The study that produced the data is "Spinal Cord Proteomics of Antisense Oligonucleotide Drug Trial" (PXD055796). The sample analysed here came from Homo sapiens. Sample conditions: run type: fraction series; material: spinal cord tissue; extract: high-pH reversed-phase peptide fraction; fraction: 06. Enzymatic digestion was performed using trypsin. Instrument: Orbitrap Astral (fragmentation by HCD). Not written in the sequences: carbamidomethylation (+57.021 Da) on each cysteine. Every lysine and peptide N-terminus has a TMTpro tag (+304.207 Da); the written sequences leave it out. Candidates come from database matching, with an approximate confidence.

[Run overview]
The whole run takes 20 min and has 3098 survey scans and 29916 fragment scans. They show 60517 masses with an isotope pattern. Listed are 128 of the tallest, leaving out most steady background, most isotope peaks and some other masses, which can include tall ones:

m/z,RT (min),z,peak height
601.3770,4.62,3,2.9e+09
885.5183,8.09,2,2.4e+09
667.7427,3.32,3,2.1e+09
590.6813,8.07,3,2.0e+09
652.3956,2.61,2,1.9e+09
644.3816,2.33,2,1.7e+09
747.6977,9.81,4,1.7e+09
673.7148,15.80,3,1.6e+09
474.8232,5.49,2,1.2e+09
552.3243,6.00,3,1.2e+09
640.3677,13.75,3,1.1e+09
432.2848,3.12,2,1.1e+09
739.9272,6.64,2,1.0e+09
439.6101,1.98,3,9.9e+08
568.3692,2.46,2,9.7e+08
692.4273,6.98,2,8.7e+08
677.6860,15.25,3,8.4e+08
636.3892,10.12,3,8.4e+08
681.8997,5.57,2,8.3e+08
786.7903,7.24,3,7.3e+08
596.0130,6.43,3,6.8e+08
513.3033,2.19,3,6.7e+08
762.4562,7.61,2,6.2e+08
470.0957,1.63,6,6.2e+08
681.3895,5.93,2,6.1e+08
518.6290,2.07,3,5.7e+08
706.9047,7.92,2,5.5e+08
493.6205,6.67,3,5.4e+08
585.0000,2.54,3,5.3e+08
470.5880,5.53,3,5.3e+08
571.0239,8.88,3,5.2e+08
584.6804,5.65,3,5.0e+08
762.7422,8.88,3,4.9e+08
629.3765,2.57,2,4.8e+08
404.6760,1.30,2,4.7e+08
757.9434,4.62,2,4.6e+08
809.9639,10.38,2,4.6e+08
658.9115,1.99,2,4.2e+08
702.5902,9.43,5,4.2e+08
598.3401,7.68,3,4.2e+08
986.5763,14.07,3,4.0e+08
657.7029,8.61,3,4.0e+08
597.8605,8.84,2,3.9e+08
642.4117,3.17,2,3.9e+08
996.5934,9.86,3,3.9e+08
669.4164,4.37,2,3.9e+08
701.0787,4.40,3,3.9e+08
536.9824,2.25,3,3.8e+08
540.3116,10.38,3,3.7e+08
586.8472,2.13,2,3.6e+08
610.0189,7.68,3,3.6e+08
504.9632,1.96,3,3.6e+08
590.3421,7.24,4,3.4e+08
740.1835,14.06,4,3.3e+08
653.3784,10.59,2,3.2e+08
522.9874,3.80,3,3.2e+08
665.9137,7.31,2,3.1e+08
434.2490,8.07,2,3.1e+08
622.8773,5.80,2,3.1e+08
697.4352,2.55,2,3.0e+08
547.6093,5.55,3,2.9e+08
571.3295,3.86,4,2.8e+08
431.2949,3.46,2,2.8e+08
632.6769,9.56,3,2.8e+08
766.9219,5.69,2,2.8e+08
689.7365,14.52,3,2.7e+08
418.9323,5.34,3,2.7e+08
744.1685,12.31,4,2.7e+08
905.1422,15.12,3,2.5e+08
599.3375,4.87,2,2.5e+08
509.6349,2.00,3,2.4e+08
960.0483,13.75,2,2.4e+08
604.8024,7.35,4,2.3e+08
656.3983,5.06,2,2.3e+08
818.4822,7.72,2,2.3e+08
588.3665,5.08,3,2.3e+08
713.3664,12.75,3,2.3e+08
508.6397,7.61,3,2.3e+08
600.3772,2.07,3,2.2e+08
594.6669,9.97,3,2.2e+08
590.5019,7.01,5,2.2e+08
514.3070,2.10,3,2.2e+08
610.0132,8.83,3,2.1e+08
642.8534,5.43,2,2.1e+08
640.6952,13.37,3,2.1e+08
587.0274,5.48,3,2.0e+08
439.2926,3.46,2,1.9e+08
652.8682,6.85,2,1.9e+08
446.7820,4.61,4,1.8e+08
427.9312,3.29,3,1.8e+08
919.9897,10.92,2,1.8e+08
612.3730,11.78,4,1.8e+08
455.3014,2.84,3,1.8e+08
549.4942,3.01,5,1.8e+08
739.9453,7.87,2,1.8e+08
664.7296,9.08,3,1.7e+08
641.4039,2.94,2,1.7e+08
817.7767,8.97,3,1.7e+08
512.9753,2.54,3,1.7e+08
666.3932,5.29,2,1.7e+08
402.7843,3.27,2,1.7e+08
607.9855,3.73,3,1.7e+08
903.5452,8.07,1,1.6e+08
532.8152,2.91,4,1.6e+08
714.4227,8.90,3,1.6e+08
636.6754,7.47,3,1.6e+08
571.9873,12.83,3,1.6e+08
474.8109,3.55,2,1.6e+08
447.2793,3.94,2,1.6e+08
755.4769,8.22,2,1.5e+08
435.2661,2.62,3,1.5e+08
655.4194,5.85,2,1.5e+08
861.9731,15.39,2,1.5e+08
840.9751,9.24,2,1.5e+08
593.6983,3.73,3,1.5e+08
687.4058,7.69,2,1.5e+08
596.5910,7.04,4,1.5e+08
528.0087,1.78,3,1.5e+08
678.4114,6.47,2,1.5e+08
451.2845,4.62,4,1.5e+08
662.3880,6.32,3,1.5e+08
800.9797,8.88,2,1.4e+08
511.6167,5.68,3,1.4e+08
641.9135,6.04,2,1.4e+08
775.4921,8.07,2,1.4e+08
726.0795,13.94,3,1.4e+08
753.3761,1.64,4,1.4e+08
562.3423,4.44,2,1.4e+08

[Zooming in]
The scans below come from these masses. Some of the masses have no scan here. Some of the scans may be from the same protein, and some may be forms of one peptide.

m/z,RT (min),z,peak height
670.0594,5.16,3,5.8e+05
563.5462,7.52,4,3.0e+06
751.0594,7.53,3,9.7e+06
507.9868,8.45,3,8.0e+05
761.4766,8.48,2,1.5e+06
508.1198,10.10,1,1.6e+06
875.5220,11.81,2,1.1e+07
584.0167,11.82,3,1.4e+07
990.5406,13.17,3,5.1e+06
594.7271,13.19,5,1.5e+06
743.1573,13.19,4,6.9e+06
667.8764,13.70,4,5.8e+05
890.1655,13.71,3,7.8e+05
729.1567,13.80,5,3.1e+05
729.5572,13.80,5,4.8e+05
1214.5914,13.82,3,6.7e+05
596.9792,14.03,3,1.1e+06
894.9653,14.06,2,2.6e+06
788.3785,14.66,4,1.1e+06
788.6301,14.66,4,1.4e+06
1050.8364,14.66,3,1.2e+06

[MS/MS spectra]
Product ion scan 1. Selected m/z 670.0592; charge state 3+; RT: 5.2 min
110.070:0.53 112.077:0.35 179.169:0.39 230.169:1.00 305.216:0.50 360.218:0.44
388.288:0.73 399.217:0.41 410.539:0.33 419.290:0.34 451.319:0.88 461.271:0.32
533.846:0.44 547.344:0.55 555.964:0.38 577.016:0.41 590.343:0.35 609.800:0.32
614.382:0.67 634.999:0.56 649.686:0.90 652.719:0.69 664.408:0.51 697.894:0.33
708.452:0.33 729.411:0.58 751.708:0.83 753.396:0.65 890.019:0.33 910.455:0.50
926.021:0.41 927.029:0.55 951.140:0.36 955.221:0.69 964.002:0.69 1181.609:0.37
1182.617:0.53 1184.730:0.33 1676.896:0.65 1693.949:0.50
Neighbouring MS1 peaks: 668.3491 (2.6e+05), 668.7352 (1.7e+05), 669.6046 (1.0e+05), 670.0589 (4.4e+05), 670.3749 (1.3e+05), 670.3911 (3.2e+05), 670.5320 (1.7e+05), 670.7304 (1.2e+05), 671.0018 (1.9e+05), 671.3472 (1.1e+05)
ID: KQVEWDYK
Certainty: 0.90
Protein: Guanylate-binding protein 4 (GBP4, Q96PP9)
Fragment ions:
- y1, 451.319
- y2, 614.382
- y3, 729.411
- b4(2+), 547.344
- whole tag, 305.216
- b6(2+), 697.894

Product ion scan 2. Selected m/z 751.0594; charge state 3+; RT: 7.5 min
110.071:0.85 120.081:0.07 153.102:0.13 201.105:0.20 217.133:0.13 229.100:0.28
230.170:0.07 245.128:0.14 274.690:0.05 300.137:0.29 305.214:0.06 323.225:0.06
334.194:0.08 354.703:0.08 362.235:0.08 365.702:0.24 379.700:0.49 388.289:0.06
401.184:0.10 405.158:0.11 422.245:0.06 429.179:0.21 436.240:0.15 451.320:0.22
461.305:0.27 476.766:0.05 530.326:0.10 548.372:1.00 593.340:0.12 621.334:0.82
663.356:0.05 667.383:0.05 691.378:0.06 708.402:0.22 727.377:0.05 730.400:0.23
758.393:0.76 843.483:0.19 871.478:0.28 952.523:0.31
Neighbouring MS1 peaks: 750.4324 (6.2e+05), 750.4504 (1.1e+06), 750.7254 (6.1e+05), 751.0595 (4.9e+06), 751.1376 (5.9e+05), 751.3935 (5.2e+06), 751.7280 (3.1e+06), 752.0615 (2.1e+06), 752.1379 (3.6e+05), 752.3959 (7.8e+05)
ID: GVCHIPMAEPFCPK
Certainty: 0.99
Protein: S-methyl-5'-thioadenosine phosphorylase (MTAP, Q13126)
Fragment ions:
- y2, 548.372
- Imm-H, 110.071
- b3, 621.334
- b4, 758.393
- b4(2+), 379.700
- y5, 952.523
- PMA internal, 300.137
- PM internal, 229.100
- b5, 871.478
- b2, 461.305
- a4, 730.400
- y1, 451.320
- y3, 708.402
- PMAE internal, 429.179
- PM-CO internal, 201.105
- a5, 843.483
- b5(2+), 436.240
- PF internal, 245.128
- PF-CO internal, 217.133
- a3, 593.340
- PFC internal, 405.158
- b1, 362.235
- y3(2+), 354.703
- Imm-F, 120.081
- whole tag, 305.214
- y3-NH3, 691.378
- y5(2+), 476.766
- y2(2+), 274.690

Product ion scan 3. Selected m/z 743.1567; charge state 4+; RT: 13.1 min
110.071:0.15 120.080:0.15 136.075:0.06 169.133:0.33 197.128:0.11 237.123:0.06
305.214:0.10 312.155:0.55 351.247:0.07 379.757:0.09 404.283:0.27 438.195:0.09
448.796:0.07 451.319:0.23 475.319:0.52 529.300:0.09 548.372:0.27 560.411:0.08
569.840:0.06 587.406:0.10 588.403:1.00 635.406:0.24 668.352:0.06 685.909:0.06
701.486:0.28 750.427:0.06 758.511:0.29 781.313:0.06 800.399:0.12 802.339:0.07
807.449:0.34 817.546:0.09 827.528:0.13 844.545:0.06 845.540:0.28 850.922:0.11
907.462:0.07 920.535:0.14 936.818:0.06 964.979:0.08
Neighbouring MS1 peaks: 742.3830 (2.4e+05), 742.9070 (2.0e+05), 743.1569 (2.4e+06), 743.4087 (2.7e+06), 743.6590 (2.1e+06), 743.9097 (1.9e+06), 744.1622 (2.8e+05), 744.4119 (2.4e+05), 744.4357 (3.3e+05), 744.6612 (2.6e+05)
ID: VALIGSPVDLTYTYDHLGDSPK
Certainty: 0.99
Protein: NADH-ubiquinone oxidoreductase 75 kDa subunit, mitochondrial (NDUFS1, P28331)
Fragment ions:
- b3, 588.403
- PVD internal, 312.155
- b2, 475.319
- y5, 807.449
- PV-CO internal, 169.133
- b5, 758.511
- b6, 845.540
- b4, 701.486
- b1, 404.283
- y2, 548.372
- y3, 635.406
- y1, 451.319
- Imm-H, 110.071
- y6, 920.535
- b6-H2O, 827.528
- y11(2+), 800.399
- y12(2+), 850.922
- PV internal, 197.128
- whole tag, 305.214
- a6, 817.546
- y7(2+), 529.300
- a3, 560.411
- y14(2+), 964.979
- y13(2+), 907.462
- y4, 750.427
- Imm-Y, 136.075

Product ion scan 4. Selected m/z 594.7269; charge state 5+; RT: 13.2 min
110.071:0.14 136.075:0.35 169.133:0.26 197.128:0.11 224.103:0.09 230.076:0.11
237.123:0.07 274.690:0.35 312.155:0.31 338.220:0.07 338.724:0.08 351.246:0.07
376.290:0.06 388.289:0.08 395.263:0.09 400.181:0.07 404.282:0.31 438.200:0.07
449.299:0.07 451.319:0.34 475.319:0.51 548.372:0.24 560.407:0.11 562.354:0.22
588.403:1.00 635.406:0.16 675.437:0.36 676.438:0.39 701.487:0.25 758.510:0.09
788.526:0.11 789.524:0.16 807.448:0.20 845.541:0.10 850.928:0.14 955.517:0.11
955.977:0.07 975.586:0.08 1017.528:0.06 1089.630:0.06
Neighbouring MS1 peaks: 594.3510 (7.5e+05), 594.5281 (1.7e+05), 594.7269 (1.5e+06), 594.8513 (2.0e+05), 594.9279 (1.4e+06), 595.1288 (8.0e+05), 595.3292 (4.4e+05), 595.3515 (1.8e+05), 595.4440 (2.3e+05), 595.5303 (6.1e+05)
Same neutral mass as scan 3, at another charge and at about the same time. Recurring here: scan 3's b4, b5, b6, y1, y2, y3, y5 and y12(2+).
ID: VALIGSPVDLTYTYDHLGDSPK
Certainty: 0.99
Protein: NADH-ubiquinone oxidoreductase 75 kDa subunit, mitochondrial (NDUFS1, P28331)
Fragment ions:
- b3, 588.403
- b2, 475.319
- Imm-Y, 136.075
- y2(2+), 274.690
- y1, 451.319
- b1, 404.282
- PVD internal, 312.155
- PV-CO internal, 169.133
- b4, 701.487
- y2, 548.372
- y5, 807.448
- y3, 635.406
- Imm-H, 110.071
- y12(2+), 850.928
- a3, 560.407
- PV internal, 197.128
- b6, 845.541
- b5, 758.510
- y14-H2O(2+), 955.977
- a1, 376.290

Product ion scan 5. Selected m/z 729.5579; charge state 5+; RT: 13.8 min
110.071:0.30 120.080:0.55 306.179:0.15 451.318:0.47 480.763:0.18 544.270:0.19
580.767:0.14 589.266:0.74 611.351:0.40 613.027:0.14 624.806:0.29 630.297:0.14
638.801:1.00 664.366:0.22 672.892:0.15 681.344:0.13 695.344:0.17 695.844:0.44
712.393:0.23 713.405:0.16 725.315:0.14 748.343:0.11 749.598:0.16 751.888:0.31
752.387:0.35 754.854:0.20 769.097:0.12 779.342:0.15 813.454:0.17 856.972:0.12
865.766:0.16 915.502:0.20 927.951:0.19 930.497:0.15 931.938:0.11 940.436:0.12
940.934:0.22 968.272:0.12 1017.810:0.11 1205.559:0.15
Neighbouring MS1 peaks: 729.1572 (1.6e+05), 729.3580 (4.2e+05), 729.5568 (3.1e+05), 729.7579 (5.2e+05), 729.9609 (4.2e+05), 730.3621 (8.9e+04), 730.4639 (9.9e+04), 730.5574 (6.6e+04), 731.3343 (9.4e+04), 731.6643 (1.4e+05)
ID: MIDCHTDVILCMSFNTDGSLLTTTCK picked at isotope +2
Certainty: 0.90
Protein: Coronin-2B (CORO2B, Q9UQ03)
Fragment ions:
- b8(2+), 638.801
- b7(2+), 589.266
- Imm-F, 120.080
- y1, 451.318
- b9(2+) isotope, 695.844
- y2, 611.351
- b10(2+) isotope, 752.387
- b10(2+), 751.888
- Imm-H, 110.071
- y3, 712.393
- b3, 664.366
- b13(2+), 940.934
- y4, 813.454
- b9(2+), 695.344
- y2(2+), 306.179
- b13-H2O(2+), 931.938

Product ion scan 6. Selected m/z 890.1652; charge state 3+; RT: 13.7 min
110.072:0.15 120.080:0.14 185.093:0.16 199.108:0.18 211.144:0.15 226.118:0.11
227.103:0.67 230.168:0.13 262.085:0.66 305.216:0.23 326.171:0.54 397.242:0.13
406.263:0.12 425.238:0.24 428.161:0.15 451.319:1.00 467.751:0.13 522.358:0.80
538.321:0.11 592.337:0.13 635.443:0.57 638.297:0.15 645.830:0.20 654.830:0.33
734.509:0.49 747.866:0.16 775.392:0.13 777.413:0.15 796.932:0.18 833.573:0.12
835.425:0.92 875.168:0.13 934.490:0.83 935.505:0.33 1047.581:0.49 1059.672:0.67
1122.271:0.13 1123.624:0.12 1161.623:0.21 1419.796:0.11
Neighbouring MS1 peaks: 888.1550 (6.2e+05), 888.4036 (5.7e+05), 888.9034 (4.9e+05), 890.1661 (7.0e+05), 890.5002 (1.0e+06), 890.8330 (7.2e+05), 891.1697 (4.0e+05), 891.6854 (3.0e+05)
ID: TWGADVINM(ox)TTVPEVVLAK
Certainty: 0.99
Protein: S-methyl-5'-thioadenosine phosphorylase (MTAP, Q13126)
Fragment ions:
- y1, 451.319
- b5, 835.425
- b6, 934.490
- y2, 522.358
- y7, 1059.672
- PE internal, 227.103
- NM(ox) internal, 262.085
- y3, 635.443
- VPE internal, 326.171
- y4, 734.509
- b7, 1047.581
- VPEV internal, 425.238
- whole tag, 305.216
- b8, 1161.623
- PE-CO internal, 199.108
- b2, 592.337
- y5, 833.573
- b1, 406.263
- PEVVL internal, 538.321

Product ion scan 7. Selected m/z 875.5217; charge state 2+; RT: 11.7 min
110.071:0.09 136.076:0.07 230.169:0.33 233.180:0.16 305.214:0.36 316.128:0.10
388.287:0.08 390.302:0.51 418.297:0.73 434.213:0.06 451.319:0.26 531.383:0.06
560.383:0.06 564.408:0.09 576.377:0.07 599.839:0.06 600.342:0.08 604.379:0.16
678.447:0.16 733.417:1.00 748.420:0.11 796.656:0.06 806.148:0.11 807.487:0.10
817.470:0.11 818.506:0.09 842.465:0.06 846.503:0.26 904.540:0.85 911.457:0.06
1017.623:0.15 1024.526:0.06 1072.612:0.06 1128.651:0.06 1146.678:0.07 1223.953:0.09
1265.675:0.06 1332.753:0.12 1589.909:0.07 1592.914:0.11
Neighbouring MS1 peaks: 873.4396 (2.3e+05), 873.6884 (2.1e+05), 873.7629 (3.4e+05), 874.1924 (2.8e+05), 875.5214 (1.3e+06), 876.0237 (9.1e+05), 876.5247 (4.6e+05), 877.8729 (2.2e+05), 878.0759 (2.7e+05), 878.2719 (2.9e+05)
ID: IWEIPEGGLK
Certainty: 0.99
Protein: Coronin-2B (CORO2B, Q9UQ03)
Fragment ions:
- b3, 733.417
- y6, 904.540
- b1, 418.297
- a1, 390.302
- whole tag, 305.214
- y1, 451.319
- b4, 846.503
- b2, 604.379
- y4, 678.447
- y7, 1017.623
- y9, 1332.753
- y5, 807.487
- WE internal, 316.128
- a4, 818.506
- y2, 564.408
- a2, 576.377
- y8, 1146.678
- b6, 1072.612
- y8-H2O, 1128.651

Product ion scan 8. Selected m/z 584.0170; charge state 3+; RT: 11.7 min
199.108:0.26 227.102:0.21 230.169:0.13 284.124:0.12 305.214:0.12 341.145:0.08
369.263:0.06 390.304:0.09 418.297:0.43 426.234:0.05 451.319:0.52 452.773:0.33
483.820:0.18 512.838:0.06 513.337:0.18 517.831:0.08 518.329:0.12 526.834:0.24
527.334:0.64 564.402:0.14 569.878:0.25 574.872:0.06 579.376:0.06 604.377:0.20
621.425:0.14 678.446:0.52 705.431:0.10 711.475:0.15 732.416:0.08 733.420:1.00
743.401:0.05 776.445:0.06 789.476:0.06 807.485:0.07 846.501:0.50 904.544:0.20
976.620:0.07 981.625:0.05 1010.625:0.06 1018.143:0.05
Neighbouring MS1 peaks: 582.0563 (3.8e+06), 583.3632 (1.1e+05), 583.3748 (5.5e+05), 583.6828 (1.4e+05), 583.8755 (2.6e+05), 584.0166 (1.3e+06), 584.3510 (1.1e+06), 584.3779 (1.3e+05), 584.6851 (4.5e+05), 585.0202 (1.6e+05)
Same neutral mass as scan 7, in a different charge state and at about the same time. The peaks in common include that scan's b2, b3, b4, y1, y2, y4, y5 and y6.
ID: IWEIPEGGLK
Certainty: 0.99
Protein: Coronin-2B (CORO2B, Q9UQ03)
Fragment ions:
- b3, 733.420
- y1, 451.319
- y4, 678.446
- b4, 846.501
- b1, 418.297
- y6(2+), 452.773
- PE-CO internal, 199.108
- PE internal, 227.102
- b2, 604.377
- y6, 904.544
- y3, 621.425
- y2, 564.402
- whole tag, 305.214
- PEG internal, 284.124
- a3, 705.431
- a1, 390.304
- PEGG internal, 341.145
- y5, 807.485
- y5-H2O, 789.476

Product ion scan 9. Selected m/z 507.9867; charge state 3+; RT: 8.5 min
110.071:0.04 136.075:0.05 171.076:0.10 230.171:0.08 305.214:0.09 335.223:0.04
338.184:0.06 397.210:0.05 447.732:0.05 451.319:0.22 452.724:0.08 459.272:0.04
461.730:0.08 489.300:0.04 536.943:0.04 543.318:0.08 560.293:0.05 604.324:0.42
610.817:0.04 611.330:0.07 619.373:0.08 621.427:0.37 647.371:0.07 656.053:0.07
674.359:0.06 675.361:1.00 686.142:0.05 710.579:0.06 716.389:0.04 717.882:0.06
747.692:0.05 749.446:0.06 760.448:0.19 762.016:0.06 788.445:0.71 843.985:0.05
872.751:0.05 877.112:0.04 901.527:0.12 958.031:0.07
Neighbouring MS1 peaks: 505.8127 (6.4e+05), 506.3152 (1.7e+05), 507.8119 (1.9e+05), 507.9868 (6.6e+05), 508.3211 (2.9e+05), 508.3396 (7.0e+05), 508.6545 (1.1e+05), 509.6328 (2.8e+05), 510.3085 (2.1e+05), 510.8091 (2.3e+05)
ID: PSDALILGK
Certainty: 0.99
Protein: S-methyl-5'-thioadenosine phosphorylase (MTAP, Q13126)
Fragment ions:
- b4, 675.361
- b5, 788.445
- b3, 604.324
- y3, 621.427
- y1, 451.319
- a5, 760.448
- b6, 901.527
- whole tag, 305.214
- a4, 647.371
- b2, 489.300

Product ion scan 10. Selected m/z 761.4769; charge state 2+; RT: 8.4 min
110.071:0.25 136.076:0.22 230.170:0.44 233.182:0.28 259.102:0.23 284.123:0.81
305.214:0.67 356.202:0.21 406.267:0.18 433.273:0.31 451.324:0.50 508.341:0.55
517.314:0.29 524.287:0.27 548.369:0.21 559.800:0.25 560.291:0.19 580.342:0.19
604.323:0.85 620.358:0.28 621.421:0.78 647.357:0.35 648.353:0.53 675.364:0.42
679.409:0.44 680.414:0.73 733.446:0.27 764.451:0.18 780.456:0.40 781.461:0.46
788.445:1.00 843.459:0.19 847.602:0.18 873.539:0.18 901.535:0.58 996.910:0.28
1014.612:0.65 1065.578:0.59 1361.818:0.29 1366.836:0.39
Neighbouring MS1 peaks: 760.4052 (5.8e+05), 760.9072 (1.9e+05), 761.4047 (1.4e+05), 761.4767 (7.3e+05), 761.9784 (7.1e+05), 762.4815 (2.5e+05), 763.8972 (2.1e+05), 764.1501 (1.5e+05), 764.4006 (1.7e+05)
Same neutral mass as scan 9, in a different charge state and at about the same time. Recurring here: scan 9's b3, b4, b5, b6, y1 and y3.
ID: PSDALILGK
Certainty: 0.99
Protein: S-methyl-5'-thioadenosine phosphorylase (MTAP, Q13126)
Fragment ions:
- b5, 788.445
- b3, 604.323
- y3, 621.421
- whole tag, 305.214
- b7, 1014.612
- b6, 901.535
- y2, 508.341
- y1, 451.324
- b4, 675.364
- a6, 873.539
- y5, 847.602

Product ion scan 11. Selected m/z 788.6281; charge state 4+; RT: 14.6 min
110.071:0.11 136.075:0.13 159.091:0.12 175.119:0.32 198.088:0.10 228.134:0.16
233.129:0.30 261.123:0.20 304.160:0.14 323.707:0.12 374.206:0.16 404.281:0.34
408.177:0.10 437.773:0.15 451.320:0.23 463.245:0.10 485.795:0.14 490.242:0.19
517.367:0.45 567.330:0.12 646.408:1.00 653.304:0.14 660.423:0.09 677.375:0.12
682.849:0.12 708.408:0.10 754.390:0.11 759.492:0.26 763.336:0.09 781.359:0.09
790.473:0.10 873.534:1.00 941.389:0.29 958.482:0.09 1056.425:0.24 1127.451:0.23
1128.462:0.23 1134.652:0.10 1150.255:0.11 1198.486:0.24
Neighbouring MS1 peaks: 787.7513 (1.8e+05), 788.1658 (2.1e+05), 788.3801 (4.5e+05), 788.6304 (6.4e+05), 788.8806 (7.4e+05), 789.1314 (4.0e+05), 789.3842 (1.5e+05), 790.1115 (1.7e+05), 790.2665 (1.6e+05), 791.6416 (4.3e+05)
ID: VIEINPYLLGTMSGCAADCQYWER picked at isotope +1
Certainty: 0.99
Protein: Proteasome subunit beta type-8 (PSMB8, P28062)
Fragment ions:
- b3, 646.408
- b5, 873.534
- b2, 517.367
- b1, 404.281
- y1, 175.119
- PY-CO internal, 233.129
- y6, 941.389
- b4, 759.492
- y9, 1198.486
- y7, 1056.425
- y8 isotope, 1128.462
- y8, 1127.451
- PY internal, 261.123
- y3, 490.242
- IN internal, 228.134
- PYL internal, 374.206
- y2, 304.160
- y4, 653.304
- Imm-Y, 136.075
- Imm-W, 159.091
- y5, 781.359

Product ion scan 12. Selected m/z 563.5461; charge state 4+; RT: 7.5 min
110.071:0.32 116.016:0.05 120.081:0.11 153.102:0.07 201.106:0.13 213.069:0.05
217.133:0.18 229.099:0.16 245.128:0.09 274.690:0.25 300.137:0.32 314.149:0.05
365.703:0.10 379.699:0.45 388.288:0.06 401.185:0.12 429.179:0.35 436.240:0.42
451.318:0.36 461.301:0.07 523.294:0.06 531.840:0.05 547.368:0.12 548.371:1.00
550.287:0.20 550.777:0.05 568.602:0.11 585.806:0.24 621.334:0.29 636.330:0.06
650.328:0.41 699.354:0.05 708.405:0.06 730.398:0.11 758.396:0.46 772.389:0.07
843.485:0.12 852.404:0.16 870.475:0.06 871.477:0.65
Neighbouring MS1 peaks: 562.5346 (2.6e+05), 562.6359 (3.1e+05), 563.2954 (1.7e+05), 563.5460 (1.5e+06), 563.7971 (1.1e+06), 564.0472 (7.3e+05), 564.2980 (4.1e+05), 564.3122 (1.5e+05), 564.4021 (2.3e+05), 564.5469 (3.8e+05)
Same neutral mass as scan 2, in a different charge state and at about the same time. Shared peaks include that scan's b4, b4(2+), b5, b5(2+), y1, y2, y2(2+) and y3.
ID: GVCHIPMAEPFCPK
Certainty: 0.99
Protein: S-methyl-5'-thioadenosine phosphorylase (MTAP, Q13126)
Fragment ions:
- y2, 548.371
- b5, 871.477
- b4, 758.396
- b4(2+), 379.699
- b5(2+), 436.240
- b9(2+), 650.328
- y1, 451.318
- PMAE internal, 429.179
- Imm-H, 110.071
- PMA internal, 300.137
- b3, 621.334
- y2(2+), 274.690
- b8(2+), 585.806
- b7(2+), 550.287
- PF-CO internal, 217.133
- b12(2+), 852.404
- PM internal, 229.099
- PM-CO internal, 201.106
- a5, 843.485
- a4, 730.398
- Imm-F, 120.081
- PF internal, 245.128
- b11(2+), 772.389
- b2, 461.301
- y3, 708.405

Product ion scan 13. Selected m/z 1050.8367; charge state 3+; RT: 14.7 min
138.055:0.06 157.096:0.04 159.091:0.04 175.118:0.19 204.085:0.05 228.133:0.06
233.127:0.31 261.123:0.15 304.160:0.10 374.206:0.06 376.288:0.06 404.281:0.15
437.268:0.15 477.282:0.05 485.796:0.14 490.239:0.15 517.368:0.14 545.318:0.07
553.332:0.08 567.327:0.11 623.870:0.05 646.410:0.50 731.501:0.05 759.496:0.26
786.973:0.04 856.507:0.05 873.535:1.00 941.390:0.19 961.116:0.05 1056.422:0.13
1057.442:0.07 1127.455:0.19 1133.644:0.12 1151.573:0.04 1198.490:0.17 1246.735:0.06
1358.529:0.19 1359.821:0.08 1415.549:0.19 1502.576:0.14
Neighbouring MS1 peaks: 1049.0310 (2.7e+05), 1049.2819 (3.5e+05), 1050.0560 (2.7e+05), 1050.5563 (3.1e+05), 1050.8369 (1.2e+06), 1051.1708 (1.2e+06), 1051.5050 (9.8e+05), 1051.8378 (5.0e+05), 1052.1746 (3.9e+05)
ID: VIEINPYLLGTMSGCAADCQYWER
Certainty: 0.99
Protein: Proteasome subunit beta type-8 (PSMB8, P28062)
Fragment ions:
- b5, 873.535
- b3, 646.410
- PY-CO internal, 233.127
- b4, 759.496
- y1, 175.118
- y11, 1415.549
- y6, 941.390
- y10, 1358.529
- y8, 1127.455
- y9, 1198.490
- b1, 404.281
- y3, 490.239
- PY internal, 261.123
- b2, 517.368
- y12, 1502.576
- y7, 1056.422
- b7, 1133.644
- y2, 304.160
- b9, 1359.821
- IN internal, 228.133
- a1, 376.288
- PYL internal, 374.206
- b8, 1246.735
- b5-NH3, 856.507
- a4, 731.501
- Imm-W, 159.091

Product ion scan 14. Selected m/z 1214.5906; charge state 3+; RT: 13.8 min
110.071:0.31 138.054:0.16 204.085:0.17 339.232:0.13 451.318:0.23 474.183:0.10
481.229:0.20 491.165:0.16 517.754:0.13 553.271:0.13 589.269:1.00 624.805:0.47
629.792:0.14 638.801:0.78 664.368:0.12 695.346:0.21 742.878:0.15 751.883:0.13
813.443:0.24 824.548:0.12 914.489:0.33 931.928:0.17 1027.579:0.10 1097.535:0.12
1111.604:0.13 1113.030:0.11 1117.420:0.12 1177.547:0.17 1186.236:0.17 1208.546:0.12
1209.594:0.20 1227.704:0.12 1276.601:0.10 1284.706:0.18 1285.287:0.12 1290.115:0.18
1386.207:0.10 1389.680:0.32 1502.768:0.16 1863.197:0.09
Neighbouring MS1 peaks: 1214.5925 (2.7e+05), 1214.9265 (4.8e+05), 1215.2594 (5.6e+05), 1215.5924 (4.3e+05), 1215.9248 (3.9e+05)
ID: MIDCHTDVILCMSFNTDGSLLTTTCK
Certainty: 0.90
Protein: Coronin-2B (CORO2B, Q9UQ03)
Fragment ions:
- b7(2+), 589.269
- b8(2+), 638.801
- y5, 914.489
- b9, 1389.680
- Imm-H, 110.071
- y4, 813.443
- y1, 451.318
- b9(2+), 695.346
- b5(2+), 481.229
- y9, 1284.706
- b13-H2O(2+), 931.928
- b7, 1177.547
- b10, 1502.768
- b10-H2O(2+), 742.878
- b8-H2O(2+), 629.792
- b10(2+), 751.883
- y8, 1227.704
- b3, 664.368
- b16-H2O(2+), 1113.030
- y6, 1027.579
- b8, 1276.601

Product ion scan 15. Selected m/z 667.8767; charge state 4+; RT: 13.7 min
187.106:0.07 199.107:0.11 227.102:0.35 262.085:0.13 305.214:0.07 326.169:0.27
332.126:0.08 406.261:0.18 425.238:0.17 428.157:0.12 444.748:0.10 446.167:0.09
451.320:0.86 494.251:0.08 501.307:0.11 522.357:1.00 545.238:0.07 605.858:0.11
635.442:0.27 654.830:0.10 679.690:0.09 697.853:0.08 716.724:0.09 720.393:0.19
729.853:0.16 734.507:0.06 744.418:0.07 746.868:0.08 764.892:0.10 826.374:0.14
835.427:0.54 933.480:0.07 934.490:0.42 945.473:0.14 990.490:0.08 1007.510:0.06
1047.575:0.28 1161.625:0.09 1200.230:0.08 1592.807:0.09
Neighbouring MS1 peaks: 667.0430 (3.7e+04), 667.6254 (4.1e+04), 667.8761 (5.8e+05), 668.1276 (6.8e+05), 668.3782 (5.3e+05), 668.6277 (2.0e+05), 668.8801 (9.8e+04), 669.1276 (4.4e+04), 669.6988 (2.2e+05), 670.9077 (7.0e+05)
The same neutral mass as scan 6, in a different charge state and at about the same time. The peaks in common include that scan's b5, b6, b7, b8, y1, y2, y3 and y4.
ID: TWGADVINM(ox)TTVPEVVLAK
Certainty: 0.99
Protein: S-methyl-5'-thioadenosine phosphorylase (MTAP, Q13126)
Fragment ions:
- y2, 522.357
- y1, 451.320
- b5, 835.427
- b6, 934.490
- PE internal, 227.102
- b7, 1047.575
- VPE internal, 326.169
- y3, 635.442
- b4, 720.393
- b1, 406.261
- VPEV internal, 425.238
- NM(ox) internal, 262.085
- PE-CO internal, 199.107
- b12-NH3, 1592.807
- b8, 1161.625
- whole tag, 305.214
- y4, 734.507

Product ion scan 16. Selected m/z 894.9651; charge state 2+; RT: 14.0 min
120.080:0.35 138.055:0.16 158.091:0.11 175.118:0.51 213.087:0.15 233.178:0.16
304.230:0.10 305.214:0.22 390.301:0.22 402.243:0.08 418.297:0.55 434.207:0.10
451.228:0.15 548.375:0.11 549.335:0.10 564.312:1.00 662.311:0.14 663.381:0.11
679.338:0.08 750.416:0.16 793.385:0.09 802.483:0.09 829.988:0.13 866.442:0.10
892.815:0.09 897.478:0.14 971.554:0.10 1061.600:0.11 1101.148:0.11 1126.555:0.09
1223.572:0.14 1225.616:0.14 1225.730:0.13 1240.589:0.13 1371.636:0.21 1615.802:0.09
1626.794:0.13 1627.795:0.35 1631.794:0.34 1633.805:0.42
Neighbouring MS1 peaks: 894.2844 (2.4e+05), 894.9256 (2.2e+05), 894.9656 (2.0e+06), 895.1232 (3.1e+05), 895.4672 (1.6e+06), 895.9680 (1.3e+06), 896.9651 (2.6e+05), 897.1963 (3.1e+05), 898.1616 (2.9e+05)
ID: IMNSFVNDIFER
Certainty: 0.99
Protein: Histone H2B type 1-J (H2BC11, P06899) (or a close relative)
Fragment ions:
- y4, 564.312
- b1, 418.297
- y1, 175.118
- Imm-F, 120.080
- a1, 390.301
- whole tag, 305.214
- y11, 1371.636
- b4, 750.416
- y3, 451.228
- b5, 897.478
- y10-NH3, 1223.572
- b8, 1225.616
- y5-NH3, 662.311
- y10, 1240.589
- b3, 663.381
- y1-NH3, 158.091
- b2, 549.335
- y3-NH3, 434.207
- y9, 1126.555
- y6, 793.385
- y5, 679.338

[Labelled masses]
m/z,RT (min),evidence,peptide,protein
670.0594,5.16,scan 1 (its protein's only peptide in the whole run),KQVEWDYK,GBP4 (rests on one peptide)
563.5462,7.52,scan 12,GVCHIPMAEPFCPK,MTAP
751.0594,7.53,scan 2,GVCHIPMAEPFCPK,MTAP
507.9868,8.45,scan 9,PSDALILGK,MTAP
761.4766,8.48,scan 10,PSDALILGK,MTAP
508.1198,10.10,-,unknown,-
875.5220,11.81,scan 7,IWEIPEGGLK,CORO2B
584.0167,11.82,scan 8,IWEIPEGGLK,CORO2B
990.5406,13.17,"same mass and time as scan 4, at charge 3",VALIGSPVDLTYTYDHLGDSPK,NDUFS1
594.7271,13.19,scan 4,VALIGSPVDLTYTYDHLGDSPK,NDUFS1
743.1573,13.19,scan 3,VALIGSPVDLTYTYDHLGDSPK,NDUFS1
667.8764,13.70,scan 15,TWGADVINM(ox)TTVPEVVLAK,MTAP
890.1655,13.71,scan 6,TWGADVINM(ox)TTVPEVVLAK,MTAP
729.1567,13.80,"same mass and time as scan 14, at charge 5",MIDCHTDVILCMSFNTDGSLLTTTCK,CORO2B
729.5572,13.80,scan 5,MIDCHTDVILCMSFNTDGSLLTTTCK picked at isotope +2,CORO2B
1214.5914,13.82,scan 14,MIDCHTDVILCMSFNTDGSLLTTTCK,CORO2B
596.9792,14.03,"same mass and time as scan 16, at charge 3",IMNSFVNDIFER,H2BC11 (or a close relative)
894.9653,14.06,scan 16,IMNSFVNDIFER,H2BC11 (or a close relative)
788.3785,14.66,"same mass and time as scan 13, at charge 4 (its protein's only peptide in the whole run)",VIEINPYLLGTMSGCAADCQYWER,PSMB8 (rests on one peptide)
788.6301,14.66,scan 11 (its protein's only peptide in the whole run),VIEINPYLLGTMSGCAADCQYWER picked at isotope +1,PSMB8 (rests on one peptide)
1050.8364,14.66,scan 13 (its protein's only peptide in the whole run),VIEINPYLLGTMSGCAADCQYWER,PSMB8 (rests on one peptide)

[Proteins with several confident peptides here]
- Scans 2, 6, 9, 10, 12 and 15: 3 peptides of S-methyl-5'-thioadenosine phosphorylase (MTAP, Q13126). These scans cover residues 41-49, 134-147 and 188-206 of its 283 residues.
- Scans 5, 7, 8 and 14: 2 peptides of Coronin-2B (CORO2B, Q9UQ03). These scans cover residues 114-123 and 175-200 of its 480 residues.